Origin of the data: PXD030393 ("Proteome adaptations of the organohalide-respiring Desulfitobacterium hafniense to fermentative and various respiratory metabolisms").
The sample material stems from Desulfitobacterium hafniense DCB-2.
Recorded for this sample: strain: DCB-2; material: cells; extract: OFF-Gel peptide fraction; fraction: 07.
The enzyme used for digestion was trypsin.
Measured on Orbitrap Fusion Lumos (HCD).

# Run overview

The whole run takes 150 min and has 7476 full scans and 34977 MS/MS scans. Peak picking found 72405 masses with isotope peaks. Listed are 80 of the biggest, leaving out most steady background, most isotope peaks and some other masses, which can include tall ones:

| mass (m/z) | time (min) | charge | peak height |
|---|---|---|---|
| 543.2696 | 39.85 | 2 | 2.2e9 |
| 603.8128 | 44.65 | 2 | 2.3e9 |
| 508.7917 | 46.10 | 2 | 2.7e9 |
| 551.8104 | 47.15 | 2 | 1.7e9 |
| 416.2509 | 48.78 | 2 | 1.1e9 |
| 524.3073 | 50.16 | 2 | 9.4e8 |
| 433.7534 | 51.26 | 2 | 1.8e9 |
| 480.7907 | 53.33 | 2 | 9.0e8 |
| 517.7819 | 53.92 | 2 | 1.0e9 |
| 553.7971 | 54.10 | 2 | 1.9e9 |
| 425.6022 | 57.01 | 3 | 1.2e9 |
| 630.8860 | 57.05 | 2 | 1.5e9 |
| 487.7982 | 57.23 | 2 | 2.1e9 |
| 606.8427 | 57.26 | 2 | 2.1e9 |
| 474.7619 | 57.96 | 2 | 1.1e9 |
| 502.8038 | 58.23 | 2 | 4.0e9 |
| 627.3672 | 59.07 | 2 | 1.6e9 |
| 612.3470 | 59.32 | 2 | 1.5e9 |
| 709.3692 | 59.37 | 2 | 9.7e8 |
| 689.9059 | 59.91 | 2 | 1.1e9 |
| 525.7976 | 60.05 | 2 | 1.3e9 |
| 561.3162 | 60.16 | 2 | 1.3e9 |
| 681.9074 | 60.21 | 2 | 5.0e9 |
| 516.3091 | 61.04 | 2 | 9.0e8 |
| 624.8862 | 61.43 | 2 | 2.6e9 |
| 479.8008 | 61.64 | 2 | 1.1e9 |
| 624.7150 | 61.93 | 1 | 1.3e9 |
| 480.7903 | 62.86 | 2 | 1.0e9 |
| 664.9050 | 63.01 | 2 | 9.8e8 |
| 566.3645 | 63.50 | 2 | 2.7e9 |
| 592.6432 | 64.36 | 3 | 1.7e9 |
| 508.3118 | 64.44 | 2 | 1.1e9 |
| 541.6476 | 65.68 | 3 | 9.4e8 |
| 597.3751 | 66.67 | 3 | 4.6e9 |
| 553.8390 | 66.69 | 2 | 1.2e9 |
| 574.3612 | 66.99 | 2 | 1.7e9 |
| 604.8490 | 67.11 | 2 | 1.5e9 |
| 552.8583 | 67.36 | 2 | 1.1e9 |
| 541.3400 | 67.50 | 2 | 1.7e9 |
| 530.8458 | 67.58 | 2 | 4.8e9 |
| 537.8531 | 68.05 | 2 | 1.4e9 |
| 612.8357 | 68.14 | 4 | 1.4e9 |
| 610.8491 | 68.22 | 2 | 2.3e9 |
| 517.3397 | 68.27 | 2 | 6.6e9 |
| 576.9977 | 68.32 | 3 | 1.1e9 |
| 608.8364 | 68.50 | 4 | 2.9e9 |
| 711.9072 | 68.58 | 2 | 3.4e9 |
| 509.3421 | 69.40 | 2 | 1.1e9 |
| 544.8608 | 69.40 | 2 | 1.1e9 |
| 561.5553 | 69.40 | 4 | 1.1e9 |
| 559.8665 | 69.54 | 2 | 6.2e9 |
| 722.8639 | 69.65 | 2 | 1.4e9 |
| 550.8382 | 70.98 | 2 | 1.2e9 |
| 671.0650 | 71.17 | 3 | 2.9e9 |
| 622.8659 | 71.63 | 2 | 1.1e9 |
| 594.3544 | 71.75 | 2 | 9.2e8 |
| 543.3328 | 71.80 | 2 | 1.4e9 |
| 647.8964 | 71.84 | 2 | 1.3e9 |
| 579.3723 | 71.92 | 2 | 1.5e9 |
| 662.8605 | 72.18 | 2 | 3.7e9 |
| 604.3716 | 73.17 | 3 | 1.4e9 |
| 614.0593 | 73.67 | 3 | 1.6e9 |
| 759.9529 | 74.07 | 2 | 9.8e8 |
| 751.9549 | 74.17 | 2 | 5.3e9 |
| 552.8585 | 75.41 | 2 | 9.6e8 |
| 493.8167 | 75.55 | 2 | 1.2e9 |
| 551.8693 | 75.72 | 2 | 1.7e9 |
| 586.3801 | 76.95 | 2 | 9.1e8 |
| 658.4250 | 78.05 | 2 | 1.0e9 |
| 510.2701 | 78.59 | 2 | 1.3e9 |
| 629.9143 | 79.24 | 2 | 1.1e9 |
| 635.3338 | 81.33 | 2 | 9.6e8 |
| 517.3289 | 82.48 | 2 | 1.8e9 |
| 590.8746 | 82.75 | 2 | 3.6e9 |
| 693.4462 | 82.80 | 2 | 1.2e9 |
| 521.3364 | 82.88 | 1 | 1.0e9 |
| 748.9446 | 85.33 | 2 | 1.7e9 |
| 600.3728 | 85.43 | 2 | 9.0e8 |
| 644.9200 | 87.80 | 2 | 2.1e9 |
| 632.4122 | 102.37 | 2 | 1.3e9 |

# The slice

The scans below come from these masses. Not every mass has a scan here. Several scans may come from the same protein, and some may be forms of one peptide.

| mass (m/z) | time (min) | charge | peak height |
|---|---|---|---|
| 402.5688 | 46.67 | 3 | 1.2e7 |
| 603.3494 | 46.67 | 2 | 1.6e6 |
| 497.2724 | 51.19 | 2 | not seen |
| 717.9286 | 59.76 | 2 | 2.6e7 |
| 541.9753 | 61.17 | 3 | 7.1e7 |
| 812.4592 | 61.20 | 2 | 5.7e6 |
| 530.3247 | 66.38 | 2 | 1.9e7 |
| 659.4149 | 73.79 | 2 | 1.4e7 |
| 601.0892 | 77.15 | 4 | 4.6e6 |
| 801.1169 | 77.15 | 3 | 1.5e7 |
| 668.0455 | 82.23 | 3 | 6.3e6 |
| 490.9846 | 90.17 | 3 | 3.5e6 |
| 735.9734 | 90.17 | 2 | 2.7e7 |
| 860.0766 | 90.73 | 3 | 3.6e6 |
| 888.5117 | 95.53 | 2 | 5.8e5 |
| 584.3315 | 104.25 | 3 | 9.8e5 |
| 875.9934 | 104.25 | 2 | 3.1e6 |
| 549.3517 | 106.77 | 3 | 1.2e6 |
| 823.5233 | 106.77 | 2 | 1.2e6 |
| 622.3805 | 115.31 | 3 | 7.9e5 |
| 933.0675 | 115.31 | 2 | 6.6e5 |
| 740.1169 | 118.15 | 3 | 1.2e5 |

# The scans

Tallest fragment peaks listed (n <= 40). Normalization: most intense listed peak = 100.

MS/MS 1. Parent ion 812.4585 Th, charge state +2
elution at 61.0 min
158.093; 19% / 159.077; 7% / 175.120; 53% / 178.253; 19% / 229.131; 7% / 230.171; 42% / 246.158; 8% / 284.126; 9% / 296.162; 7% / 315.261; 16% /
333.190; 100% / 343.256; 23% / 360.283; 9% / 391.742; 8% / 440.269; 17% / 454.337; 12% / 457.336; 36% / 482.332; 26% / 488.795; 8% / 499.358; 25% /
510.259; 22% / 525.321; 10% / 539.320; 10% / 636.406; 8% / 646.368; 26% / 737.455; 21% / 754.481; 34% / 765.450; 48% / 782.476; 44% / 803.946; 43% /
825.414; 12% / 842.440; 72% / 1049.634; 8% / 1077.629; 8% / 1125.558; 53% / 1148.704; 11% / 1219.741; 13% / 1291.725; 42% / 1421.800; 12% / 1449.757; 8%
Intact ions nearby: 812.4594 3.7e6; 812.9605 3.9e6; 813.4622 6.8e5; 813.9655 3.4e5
Peak labels: y1+ +R = 175.12 | y2+ +A = 246.16 | y3+ +S = 333.19 | y8+ = 842.44 | y11+ +PGE = 1125.56 | b1+ +[TMT6plex]-L = 343.26 | b2+ +R = 499.36 | b5+ +PGE = 782.48 | b6++ +P = 440.27 | b7++ +P = 488.80 | b8+ +T = 1077.63 | b8++ = 539.32 | b10+ +VD = 1291.73 | b10++ = 646.37 | y1-NH3+ = 158.09 | y2-NH3+ = 229.13 | y8-NH3+ = 825.41 | b2-NH3+ = 482.33 | b4-NH3+ = 636.41 | b5-NH3+ = 765.45 | a1+ = 315.26 | a5+ = 754.48 | a8+ = 1049.63 | prec-NH3++ = 803.95 | int. SA = 159.08 | int. PGE = 284.13 | int. PPT = 296.16 | int. PPTVD = 510.26 | tag ion = 230.17
Putative IDs:
1. [TMT6plex]-LRPGEPPTVDSAR 99%

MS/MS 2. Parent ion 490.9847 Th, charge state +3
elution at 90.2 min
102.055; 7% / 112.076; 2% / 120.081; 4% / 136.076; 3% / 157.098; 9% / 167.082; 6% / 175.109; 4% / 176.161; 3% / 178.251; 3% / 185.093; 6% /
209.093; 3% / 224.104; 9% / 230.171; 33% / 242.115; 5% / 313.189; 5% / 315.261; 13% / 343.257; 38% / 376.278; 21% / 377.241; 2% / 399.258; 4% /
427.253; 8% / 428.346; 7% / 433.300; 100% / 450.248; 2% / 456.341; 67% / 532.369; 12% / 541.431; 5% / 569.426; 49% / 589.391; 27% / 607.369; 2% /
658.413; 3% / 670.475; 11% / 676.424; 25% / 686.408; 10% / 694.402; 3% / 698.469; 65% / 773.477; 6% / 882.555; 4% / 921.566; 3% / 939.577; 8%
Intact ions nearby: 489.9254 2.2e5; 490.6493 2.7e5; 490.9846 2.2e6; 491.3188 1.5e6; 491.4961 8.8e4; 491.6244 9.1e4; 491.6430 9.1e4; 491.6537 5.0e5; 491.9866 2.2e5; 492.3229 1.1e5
Peak labels: y1+ +K[TMT6plex] = 376.28 | y2+ +G = 433.30 | y3+ +V = 532.37 | y4+ +G = 589.39 | y5+ +S = 676.42 | y6+ +P = 773.48 | b1+ +[TMT6plex]-I = 343.26 | b2+ +I = 456.34 | b3+ +I = 569.43 | b4+ +E = 698.47 | b6+ +PS = 882.56 | b7+ +G = 939.58 | y5-H2O+ = 658.41 | b7-H2O+ = 921.57 | a1+ = 315.26 | a2+ = 428.35 | a3+ = 541.43 | a4+ = 670.48 | int. GV = 157.10 | int. PS-H2O = 167.08 | int. PS = 185.09 | int. PSG-H2O = 224.10 | int. PSG = 242.12 | imm(E) = 102.06 | tag ion = 230.17
Putative IDs:
1. [TMT6plex]-IIIEPSGVGK[TMT6plex] 99%

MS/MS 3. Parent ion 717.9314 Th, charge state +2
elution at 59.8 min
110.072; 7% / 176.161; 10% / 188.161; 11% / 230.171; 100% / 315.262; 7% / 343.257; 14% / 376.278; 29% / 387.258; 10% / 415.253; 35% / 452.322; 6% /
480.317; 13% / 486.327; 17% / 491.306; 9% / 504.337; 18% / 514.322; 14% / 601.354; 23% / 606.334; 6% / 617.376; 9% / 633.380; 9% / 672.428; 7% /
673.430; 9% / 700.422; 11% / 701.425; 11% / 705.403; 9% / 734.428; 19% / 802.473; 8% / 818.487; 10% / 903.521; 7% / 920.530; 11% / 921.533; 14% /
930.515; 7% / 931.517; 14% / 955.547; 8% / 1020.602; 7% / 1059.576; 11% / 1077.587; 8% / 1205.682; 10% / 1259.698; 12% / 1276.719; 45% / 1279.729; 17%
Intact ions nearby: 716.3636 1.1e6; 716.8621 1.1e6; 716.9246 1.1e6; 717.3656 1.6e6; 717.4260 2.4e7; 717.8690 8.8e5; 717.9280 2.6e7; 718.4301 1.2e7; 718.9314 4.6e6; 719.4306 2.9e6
Peak labels: y1+ +K[TMT6plex] = 376.28 | y2+ +D = 491.31 | y3+ +D = 606.33 | y4+ +V = 705.40 | y5+ +L = 818.49 | y6+ +H = 955.55 | b1+ +[TMT6plex]-L = 343.26 | b2+ +H = 480.32 | b3+ +H = 617.38 | b7+ = 1059.58 | a1+ = 315.26 | a2+ = 452.32 | imm(H) = 110.07 | tag ion = 230.17
Putative IDs:
1. [TMT6plex]-LHHLVDDK[TMT6plex] 99%

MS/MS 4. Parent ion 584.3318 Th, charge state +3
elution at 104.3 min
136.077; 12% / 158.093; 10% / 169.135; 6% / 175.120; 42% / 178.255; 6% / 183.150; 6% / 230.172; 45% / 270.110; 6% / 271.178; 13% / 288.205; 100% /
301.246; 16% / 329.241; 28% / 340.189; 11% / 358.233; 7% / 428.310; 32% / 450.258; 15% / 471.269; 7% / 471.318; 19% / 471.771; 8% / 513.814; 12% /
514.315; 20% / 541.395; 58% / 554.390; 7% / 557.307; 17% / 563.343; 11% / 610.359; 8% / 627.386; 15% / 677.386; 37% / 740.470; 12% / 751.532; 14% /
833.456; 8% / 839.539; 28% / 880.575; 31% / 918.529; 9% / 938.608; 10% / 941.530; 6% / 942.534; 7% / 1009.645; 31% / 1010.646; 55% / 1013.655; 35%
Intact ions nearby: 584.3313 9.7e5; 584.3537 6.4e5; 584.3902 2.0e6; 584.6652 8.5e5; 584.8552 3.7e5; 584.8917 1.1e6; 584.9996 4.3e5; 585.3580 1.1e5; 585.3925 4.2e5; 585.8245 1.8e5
Peak labels: y1+ +R = 175.12 | y2+ +I = 288.21 | y5+ +PGD = 557.31 | y7+ +YL = 833.46 | b2+ +[TMT6plex]-GY = 450.26 | b3+ +L = 563.34 | b4+ +N = 677.39 | b6+ +LQ = 918.53 | y1-NH3+ = 158.09 | y2-NH3+ = 271.18 | int. PGD = 270.11 | imm(Y) = 136.08 | tag ion = 230.17
Putative IDs:
1. [TMT6plex]-GYLNLQYLPGDIR 99%
Probable co-eluting peptide: [TMT6plex]-VVLPIELR (2+), giving b2+ = 428.31 | b3+ = 541.40 | y5+ = 627.39 | y6+ = 740.47 | b5+ = 751.53 | y7+ = 839.54 | b6+ = 880.58

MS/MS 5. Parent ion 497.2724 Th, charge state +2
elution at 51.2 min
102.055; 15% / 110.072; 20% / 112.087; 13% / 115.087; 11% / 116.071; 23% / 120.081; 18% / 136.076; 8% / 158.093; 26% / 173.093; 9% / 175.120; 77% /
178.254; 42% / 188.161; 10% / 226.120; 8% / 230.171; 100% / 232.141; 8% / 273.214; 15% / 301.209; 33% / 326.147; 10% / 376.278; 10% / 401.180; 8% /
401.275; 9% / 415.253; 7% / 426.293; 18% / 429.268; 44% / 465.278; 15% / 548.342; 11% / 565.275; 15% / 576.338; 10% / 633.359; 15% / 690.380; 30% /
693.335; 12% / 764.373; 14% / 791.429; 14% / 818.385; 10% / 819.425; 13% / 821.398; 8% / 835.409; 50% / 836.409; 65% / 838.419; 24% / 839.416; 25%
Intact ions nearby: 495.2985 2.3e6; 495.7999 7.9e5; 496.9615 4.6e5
Peak labels: y1+ +R = 175.12 | y5+ = 565.28 | y6+ +Q = 693.34 | b1+ +[TMT6plex]-A = 301.21 | b2+ +Q = 429.27 | b3+ +F = 576.34 | b4+ +G = 633.36 | b5+ +G = 690.38 | b6+ +Q[Deamidated] = 819.43 | y1-NH3+ = 158.09 | y4-NH3+ = 401.18 | a1+ = 273.21 | a2+ = 401.28 | a3+ = 548.34 | a6+ = 791.43 | imm(R-NH3) = 112.09 | imm(F) = 120.08 | tag ion = 230.17
Putative IDs:
1. [TMT6plex]-AQFGGQ[Deamidated]R 99%

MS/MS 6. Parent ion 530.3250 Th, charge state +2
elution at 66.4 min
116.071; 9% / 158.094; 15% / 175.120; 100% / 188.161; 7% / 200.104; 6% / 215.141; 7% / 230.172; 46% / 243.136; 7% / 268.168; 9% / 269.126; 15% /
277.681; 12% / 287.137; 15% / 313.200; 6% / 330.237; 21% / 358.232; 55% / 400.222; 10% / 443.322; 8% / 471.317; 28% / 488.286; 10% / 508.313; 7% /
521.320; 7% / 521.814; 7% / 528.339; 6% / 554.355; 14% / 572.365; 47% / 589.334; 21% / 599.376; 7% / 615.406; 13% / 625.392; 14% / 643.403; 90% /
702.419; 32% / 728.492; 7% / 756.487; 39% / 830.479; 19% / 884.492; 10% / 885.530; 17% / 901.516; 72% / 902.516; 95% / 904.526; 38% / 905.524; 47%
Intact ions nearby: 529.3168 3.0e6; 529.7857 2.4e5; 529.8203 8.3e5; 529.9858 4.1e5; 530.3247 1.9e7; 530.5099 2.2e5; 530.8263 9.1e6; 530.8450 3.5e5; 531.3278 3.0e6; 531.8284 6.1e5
Peak labels: y1+ +R = 175.12 | y4+ +ALE = 488.29 | y5+ +T = 589.33 | y6+ +I = 702.42 | b1+ +[TMT6plex]-Q = 358.23 | b2+ +I = 471.32 | b3+ +T = 572.37 | b4+ +A = 643.40 | b5+ +L = 756.49 | b6+ +E = 885.53 | y1-NH3+ = 158.09 | y2-NH3+ = 287.14 | y3-NH3+ = 400.22 | b3-H2O+ = 554.36 | b4-H2O+ = 625.39 | a1+ = 330.24 | a2+ = 443.32 | a4+ = 615.41 | a5+ = 728.49 | prec-H2O++ = 521.32 | prec-NH3++ = 521.81 | int. IT = 215.14 | int. LE = 243.14 | tag ion = 230.17
Putative IDs:
1. [TMT6plex]-QITALER 99%

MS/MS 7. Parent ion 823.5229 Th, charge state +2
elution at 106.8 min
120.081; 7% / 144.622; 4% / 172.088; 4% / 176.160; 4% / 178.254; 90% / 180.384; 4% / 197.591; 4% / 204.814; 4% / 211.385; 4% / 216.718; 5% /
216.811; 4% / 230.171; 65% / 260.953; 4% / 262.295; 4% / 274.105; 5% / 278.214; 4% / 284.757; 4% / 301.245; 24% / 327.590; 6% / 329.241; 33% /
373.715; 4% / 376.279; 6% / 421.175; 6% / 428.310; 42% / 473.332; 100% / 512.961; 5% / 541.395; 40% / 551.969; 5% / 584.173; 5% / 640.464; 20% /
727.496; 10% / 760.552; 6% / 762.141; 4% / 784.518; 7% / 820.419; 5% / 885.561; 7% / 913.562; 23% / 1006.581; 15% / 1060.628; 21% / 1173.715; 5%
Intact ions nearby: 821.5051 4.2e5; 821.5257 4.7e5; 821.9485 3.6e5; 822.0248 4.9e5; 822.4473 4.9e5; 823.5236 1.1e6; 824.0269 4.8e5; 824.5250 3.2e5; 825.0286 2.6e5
Peak labels: y1+ +K[TMT6plex] = 376.28 | y2+ +P = 473.33 | y7+ = 1006.58 | b1+ +[TMT6plex]-V = 329.24 | b2+ +V = 428.31 | b3+ +L = 541.40 | b4+ +V = 640.46 | b5+ +S = 727.50 | b6+ +G = 784.52 | b7+ +E = 913.56 | b8+ +F = 1060.63 | b9+ +I = 1173.72 | a1+ = 301.25 | a7+ = 885.56 | int. SGE = 274.11 | int. SGEF = 421.18 | imm(F) = 120.08 | tag ion = 230.17
Putative IDs:
1. [TMT6plex]-VVLVSGEFIPK[TMT6plex] 99%

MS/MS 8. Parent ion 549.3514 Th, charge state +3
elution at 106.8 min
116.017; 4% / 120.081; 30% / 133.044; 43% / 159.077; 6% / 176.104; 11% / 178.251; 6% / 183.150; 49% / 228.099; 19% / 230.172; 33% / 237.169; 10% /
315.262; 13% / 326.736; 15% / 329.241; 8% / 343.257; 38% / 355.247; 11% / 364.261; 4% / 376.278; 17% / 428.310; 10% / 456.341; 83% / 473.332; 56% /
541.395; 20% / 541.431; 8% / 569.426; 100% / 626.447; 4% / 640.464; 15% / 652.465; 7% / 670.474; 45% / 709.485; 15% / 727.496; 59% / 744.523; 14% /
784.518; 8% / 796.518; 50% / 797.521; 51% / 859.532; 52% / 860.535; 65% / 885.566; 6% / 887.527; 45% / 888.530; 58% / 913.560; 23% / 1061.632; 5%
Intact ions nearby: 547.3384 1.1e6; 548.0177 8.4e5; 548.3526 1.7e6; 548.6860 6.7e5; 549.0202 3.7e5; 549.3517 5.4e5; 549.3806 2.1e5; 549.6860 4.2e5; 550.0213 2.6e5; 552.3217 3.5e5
Same neutral mass as scan 7, in a different charge state and at about the same time. Recurring here: scan 7's b2+, b3+, b4+, b5+, b6+, b7+, y1+ and y2+.
Peak labels: y1+ +K[TMT6plex] = 376.28 | y2+ +P = 473.33 | y2++ = 237.17 | b1+ +[TMT6plex]-V = 329.24 | b2+ +V = 428.31 | b3+ +L = 541.40 | b4+ +V = 640.46 | b5+ +S = 727.50 | b6+ +G = 784.52 | b7+ +E = 913.56 | b5-H2O+ = 709.49 | a7+ = 885.57 | imm(F) = 120.08 | tag ion = 230.17
Putative IDs:
1. [TMT6plex]-VVLVSGEFIPK[TMT6plex] 99%

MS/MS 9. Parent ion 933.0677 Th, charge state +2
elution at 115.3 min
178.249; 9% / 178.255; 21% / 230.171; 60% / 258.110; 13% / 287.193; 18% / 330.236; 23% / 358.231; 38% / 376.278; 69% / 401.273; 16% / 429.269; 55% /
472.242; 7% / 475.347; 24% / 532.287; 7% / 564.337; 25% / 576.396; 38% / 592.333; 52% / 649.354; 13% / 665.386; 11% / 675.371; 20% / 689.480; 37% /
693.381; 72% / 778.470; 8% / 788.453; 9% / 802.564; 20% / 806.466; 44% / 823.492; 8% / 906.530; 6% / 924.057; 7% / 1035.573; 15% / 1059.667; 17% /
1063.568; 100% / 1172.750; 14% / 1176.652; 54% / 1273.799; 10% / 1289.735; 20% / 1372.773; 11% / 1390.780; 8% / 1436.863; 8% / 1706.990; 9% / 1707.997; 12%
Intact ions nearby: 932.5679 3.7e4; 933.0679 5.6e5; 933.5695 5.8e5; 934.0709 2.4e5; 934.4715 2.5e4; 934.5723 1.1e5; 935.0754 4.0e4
Peak labels: y1+ +K[TMT6plex] = 376.28 | y2+ +V = 475.35 | y3+ +T = 576.40 | y4+ +L = 689.48 | y5+ +I = 802.56 | y7+ +QE = 1059.67 | y8+ +L = 1172.75 | y9+ +T = 1273.80 | y10+ +Y = 1436.86 | b1+ +[TMT6plex]-G = 287.19 | b2+ +A = 358.23 | b3+ +A = 429.27 | b4+ +Y = 592.33 | b5+ +T = 693.38 | b6+ +L = 806.47 | b8+ +QE = 1063.57 | b9+ +I = 1176.65 | b10+ +L = 1289.74 | b11+ +T = 1390.78 | b5-H2O+ = 675.37 | b6-H2O+ = 788.45 | b11-H2O+ = 1372.77 | a2+ = 330.24 | a3+ = 401.27 | a4+ = 564.34 | a5+ = 665.39 | a6+ = 778.47 | a8+ = 1035.57 | prec-H2O++ = 924.06 | int. QE = 258.11 | int. TLQE = 472.24 | tag ion = 230.17
Putative IDs:
1. [TMT6plex]-GAAYTLQEILTVK[TMT6plex] 99%

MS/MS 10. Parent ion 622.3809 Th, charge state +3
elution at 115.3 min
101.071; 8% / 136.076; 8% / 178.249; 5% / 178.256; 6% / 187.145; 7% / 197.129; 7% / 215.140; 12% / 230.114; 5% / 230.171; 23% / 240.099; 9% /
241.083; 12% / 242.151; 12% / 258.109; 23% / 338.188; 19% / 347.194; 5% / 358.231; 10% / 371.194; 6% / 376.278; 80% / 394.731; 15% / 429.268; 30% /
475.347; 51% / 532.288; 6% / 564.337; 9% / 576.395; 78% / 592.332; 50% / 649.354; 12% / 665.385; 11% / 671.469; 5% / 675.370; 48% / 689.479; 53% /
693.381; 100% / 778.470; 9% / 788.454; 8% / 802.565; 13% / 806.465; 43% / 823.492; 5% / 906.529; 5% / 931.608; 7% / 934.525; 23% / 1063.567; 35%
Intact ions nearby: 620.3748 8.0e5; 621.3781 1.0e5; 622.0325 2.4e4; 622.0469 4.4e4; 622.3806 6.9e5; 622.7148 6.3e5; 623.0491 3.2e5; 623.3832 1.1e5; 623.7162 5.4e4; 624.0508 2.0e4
The same neutral mass as scan 9, at another charge and at about the same time. Recurring here: scan 9's b5+, b6+, b8+, y1+, y2+, y3+, y4+ and y5+.
Peak labels: y1+ +K[TMT6plex] = 376.28 | y2+ +V = 475.35 | y3+ +T = 576.40 | y4+ +L = 689.48 | y5+ +I = 802.57 | y6+ +E = 931.61 | b2+ +[TMT6plex]-GA = 358.23 | b3+ +A = 429.27 | b4+ +Y = 592.33 | b5+ +T = 693.38 | b6+ +L = 806.47 | b7+ +Q = 934.53 | b8+ +E = 1063.57 | y4-H2O+ = 671.47 | b5-H2O+ = 675.37 | b6-H2O+ = 788.45 | a4+ = 564.34 | a5+ = 665.39 | a6+ = 778.47 | a7+ = 906.53 | int. TL-CO = 187.15 | int. TL-H2O = 197.13 | int. TL = 215.14 | int. QE-CO = 230.11 | int. QE-H2O = 240.10 | int. LQ = 242.15 | int. QE = 258.11 | int. LQE = 371.19 | imm(Q) = 101.07 | imm(Y) = 136.08 | tag ion = 230.17
Putative IDs:
1. [TMT6plex]-GAAYTLQEILTVK[TMT6plex] 99%

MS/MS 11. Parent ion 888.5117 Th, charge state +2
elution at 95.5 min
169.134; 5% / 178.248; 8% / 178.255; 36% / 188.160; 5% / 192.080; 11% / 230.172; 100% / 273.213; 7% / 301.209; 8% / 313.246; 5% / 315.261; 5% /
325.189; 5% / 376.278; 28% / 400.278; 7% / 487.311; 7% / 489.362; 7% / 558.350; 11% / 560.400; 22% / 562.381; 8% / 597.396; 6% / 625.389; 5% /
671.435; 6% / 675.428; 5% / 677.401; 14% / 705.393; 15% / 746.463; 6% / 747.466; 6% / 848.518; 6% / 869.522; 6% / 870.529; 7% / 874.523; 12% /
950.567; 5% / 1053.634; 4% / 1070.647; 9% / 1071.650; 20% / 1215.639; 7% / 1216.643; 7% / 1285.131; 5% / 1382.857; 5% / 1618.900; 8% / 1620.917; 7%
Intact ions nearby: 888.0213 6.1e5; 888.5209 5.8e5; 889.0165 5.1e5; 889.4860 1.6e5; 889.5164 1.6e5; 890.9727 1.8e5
Peak labels: y1+ +K[TMT6plex] = 376.28 | y3+ +SV = 562.38 | y4+ +D = 677.40 | b1+ +[TMT6plex]-A = 301.21 | b2+ +V = 400.28 | b3+ +S = 487.31 | b4+ +A = 558.35 | b5+ +L = 671.44 | a1+ = 273.21 | tag ion = 230.17
Putative IDs:
1. [TMT6plex]-AVSALANGWDSVK[TMT6plex] 99%

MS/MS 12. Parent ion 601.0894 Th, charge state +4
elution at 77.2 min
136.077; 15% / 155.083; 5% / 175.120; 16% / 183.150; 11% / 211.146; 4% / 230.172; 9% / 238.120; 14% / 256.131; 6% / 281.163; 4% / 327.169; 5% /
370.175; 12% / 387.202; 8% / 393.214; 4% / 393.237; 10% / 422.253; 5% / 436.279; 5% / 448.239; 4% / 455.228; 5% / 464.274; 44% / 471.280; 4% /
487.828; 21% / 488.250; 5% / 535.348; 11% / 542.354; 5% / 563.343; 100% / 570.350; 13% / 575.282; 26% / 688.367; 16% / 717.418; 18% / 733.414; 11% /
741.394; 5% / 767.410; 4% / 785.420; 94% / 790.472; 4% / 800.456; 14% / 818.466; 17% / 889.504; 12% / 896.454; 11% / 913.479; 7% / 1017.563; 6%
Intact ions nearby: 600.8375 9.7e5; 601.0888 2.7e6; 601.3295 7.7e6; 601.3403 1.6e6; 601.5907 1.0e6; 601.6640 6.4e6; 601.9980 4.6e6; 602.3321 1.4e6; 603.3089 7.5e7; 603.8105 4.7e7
Peak labels: y5++ = 487.83 | b3+ +[TMT6plex]-SPG = 471.28 | b4+ +V = 570.35 | b5+ +Y = 733.41 | a4+ = 542.35 | imm(Y) = 136.08 | tag ion = 230.17
Putative IDs:
1. [TMT6plex]-SPGVYYSESIDPSGK[TMT6plex]K[TMT6plex] 90%

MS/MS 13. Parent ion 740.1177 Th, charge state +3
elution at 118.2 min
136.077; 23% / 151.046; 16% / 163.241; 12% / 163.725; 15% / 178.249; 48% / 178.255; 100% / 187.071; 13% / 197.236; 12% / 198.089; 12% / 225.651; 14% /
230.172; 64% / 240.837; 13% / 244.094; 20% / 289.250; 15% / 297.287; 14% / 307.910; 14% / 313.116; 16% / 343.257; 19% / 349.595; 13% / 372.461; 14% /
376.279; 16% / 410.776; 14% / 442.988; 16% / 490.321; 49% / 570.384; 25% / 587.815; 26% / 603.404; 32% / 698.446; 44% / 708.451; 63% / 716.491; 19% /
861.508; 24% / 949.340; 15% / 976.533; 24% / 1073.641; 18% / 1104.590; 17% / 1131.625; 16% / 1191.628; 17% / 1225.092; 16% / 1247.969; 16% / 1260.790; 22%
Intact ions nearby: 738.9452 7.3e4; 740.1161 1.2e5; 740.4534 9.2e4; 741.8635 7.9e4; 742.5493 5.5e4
Peak labels: y1+ +K[TMT6plex] = 376.28 | y2+ +N = 490.32 | y3+ +I = 603.40 | y4+ +L = 716.49 | b1+ +[TMT6plex]-I = 343.26 | b3+ +LN = 570.38 | b4+ +Q = 698.45 | b5+ +Y = 861.51 | b6+ +D = 976.53 | b7+ +Q = 1104.59 | b8+ +S = 1191.63 | imm(Y) = 136.08 | tag ion = 230.17
Putative IDs:
1. [TMT6plex]-ILNQYDQSVIVLINK[TMT6plex] 99%

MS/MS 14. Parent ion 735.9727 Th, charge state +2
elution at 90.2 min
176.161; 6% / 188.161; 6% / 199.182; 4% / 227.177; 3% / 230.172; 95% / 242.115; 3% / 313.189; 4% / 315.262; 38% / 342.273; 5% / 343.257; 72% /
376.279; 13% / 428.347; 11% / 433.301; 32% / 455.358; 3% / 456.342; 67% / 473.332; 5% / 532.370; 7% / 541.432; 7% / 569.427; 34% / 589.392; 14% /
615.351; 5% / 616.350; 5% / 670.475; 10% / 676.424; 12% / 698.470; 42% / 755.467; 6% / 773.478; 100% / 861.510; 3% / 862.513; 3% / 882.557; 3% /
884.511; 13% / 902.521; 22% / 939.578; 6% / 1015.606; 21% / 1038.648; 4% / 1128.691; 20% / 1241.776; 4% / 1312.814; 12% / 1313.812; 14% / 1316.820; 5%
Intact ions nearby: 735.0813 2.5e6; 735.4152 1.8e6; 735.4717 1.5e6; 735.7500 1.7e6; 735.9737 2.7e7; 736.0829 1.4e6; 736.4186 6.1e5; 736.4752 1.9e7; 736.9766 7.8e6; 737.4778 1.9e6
The same neutral mass as scan 2, at another charge and at about the same time. Shared peaks include that scan's b6+, b7+, y1+, y2+, y3+, y4+, y5+ and y6+.
Peak labels: y1+ +K[TMT6plex] = 376.28 | y2+ +G = 433.30 | y3+ +V = 532.37 | y4+ +G = 589.39 | y5+ +S = 676.42 | y6+ +P = 773.48 | y7+ +E = 902.52 | y8+ +I = 1015.61 | y9+ +I = 1128.69 | b1+ +[TMT6plex]-I = 343.26 | b2+ +I = 456.34 | b3+ +I = 569.43 | b4+ +E = 698.47 | b6+ +PS = 882.56 | b7+ +G = 939.58 | b8+ +V = 1038.65 | y6-H2O+ = 755.47 | y7-H2O+ = 884.51 | a1+ = 315.26 | a2+ = 428.35 | a3+ = 541.43 | a4+ = 670.48 | int. II-CO = 199.18 | int. II = 227.18 | int. PSG = 242.12 | tag ion = 230.17
Putative IDs:
1. [TMT6plex]-IIIEPSGVGK[TMT6plex] 99%

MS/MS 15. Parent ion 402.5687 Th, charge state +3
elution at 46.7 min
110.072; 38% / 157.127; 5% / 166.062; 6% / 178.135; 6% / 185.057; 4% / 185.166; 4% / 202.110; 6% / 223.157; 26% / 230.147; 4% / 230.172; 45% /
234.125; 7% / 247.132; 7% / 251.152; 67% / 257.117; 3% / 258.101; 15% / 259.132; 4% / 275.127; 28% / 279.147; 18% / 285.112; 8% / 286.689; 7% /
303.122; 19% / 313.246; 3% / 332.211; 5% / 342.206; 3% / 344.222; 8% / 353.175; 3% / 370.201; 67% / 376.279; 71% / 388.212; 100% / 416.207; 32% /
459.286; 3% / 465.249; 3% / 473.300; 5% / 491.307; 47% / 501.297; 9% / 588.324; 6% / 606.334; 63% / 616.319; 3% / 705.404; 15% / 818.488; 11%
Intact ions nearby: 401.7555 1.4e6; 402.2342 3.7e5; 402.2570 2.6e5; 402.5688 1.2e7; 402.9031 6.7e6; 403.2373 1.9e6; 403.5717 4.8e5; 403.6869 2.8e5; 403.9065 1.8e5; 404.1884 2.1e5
Compared with scan 3, the neutral mass is about 229.16 Da lighter. Shared peaks include that scan's y1+, y2+, y3+, y4+ and y5+. Moved by the same mass: scan 3's b2+ to 251.15, b3+ to 388.21.
Peak labels: y1+ +K[TMT6plex] = 376.28 | y2+ +D = 491.31 | y3+ +D = 606.33 | y4+ +V = 705.40 | y5+ +L = 818.49 | b2+ +LH = 251.15 | b3+ +H = 388.21 | b4+ +L = 501.30 | y2-H2O+ = 473.30 | y3-H2O+ = 588.32 | b3-H2O+ = 370.20 | a2+ = 223.16 | int. HH-CO = 247.13 | int. HH = 275.13 | int. HLVD = 465.25 | imm(H) = 110.07 | tag ion = 230.17
Putative IDs:
1. LHHLVDDK[TMT6plex] 99%

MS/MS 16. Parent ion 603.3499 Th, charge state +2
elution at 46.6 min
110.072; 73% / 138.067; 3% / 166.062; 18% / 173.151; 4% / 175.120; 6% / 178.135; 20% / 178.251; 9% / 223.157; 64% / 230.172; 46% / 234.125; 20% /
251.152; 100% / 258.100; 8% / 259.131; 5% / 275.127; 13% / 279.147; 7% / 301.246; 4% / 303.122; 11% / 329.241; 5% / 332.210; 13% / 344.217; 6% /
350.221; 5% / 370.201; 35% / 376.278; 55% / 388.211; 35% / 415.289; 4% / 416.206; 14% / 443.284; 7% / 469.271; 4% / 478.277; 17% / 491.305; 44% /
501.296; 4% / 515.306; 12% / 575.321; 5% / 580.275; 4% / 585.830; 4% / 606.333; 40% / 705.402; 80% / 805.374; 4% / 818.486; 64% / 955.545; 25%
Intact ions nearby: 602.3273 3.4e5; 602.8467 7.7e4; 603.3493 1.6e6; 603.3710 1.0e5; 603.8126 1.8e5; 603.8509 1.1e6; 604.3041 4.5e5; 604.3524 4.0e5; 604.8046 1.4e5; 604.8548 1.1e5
Same neutral mass as scan 15, at another charge and at about the same time. Shared peaks include scan 15's b2+, b3+, b4+, y1+, y2+, y3+, y4+ and y5+.
Peak labels: y1+ +K[TMT6plex] = 376.28 | y2+ +D = 491.31 | y3+ +D = 606.33 | y4+ +V = 705.40 | y5+ +L = 818.49 | y6+ +H = 955.55 | y6++ = 478.28 | b2+ +LH = 251.15 | b3+ +H = 388.21 | b4+ +L = 501.30 | y6-H2O++ = 469.27 | b3-H2O+ = 370.20 | a2+ = 223.16 | int. HH = 275.13 | int. HLV = 350.22 | imm(H) = 110.07 | tag ion = 230.17
Putative IDs:
1. LHHLVDDK[TMT6plex] 99%

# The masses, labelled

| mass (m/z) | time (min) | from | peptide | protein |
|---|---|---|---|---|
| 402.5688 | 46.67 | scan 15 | LHHLVDDK[TMT6plex] | rpoB |
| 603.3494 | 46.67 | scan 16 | LHHLVDDK[TMT6plex] | rpoB |
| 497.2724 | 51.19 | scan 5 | [TMT6plex]-AQFGGQ[Deamidated]R | rpoB |
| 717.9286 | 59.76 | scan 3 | [TMT6plex]-LHHLVDDK[TMT6plex] | rpoB |
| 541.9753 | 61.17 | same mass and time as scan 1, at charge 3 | [TMT6plex]-LRPGEPPTVDSAR | rpoB |
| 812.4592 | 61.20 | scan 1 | [TMT6plex]-LRPGEPPTVDSAR | rpoB |
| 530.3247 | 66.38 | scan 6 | [TMT6plex]-QITALER | mnmE |
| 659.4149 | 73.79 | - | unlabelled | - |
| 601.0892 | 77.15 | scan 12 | [TMT6plex]-SPGVYYSESIDPSGK[TMT6plex]K[TMT6plex] | rpoB |
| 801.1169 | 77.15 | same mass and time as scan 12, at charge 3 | [TMT6plex]-SPGVYYSESIDPSGK[TMT6plex]K[TMT6plex] | rpoB |
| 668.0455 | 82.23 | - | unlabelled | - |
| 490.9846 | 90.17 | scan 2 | [TMT6plex]-IIIEPSGVGK[TMT6plex] | Cobalamin synthesis protein P47K (B8FY10) |
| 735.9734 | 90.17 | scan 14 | [TMT6plex]-IIIEPSGVGK[TMT6plex] | Cobalamin synthesis protein P47K (B8FY10) |
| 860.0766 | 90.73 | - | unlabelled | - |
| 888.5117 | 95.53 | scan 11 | [TMT6plex]-AVSALANGWDSVK[TMT6plex] | mnmE |
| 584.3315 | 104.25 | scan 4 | [TMT6plex]-GYLNLQYLPGDIR | Cobalamin synthesis protein P47K (B8FY10) |
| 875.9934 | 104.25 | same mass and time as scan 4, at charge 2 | [TMT6plex]-GYLNLQYLPGDIR | Cobalamin synthesis protein P47K (B8FY10) |
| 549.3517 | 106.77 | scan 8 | [TMT6plex]-VVLVSGEFIPK[TMT6plex] | menE |
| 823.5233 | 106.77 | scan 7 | [TMT6plex]-VVLVSGEFIPK[TMT6plex] | menE |
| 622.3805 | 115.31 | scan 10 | [TMT6plex]-GAAYTLQEILTVK[TMT6plex] | rpoB |
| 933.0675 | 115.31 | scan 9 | [TMT6plex]-GAAYTLQEILTVK[TMT6plex] | rpoB |
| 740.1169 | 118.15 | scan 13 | [TMT6plex]-ILNQYDQSVIVLINK[TMT6plex] | a variant or close relative of mnmE |

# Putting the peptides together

- Scans 1, 3, 5, 9, 10, 12, 15 and 16: 5 peptides of DNA-directed RNA polymerase subunit beta (rpoB, B8G1V8). These scans cover residues 139-154, 238-250, 942-949, 970-976 and 989-1001 of its 1115 residues.
- Scans 2, 4 and 14: 2 peptides of Cobalamin synthesis protein P47K (Dhaf_0046, B8FY10). These scans cover residues 89-98 and 303-315 of its 345 residues.
- Scans 6, 11 and 13: 3 peptides of tRNA modification GTPase MnmE (mnmE, Q24M98) or of its close relatives.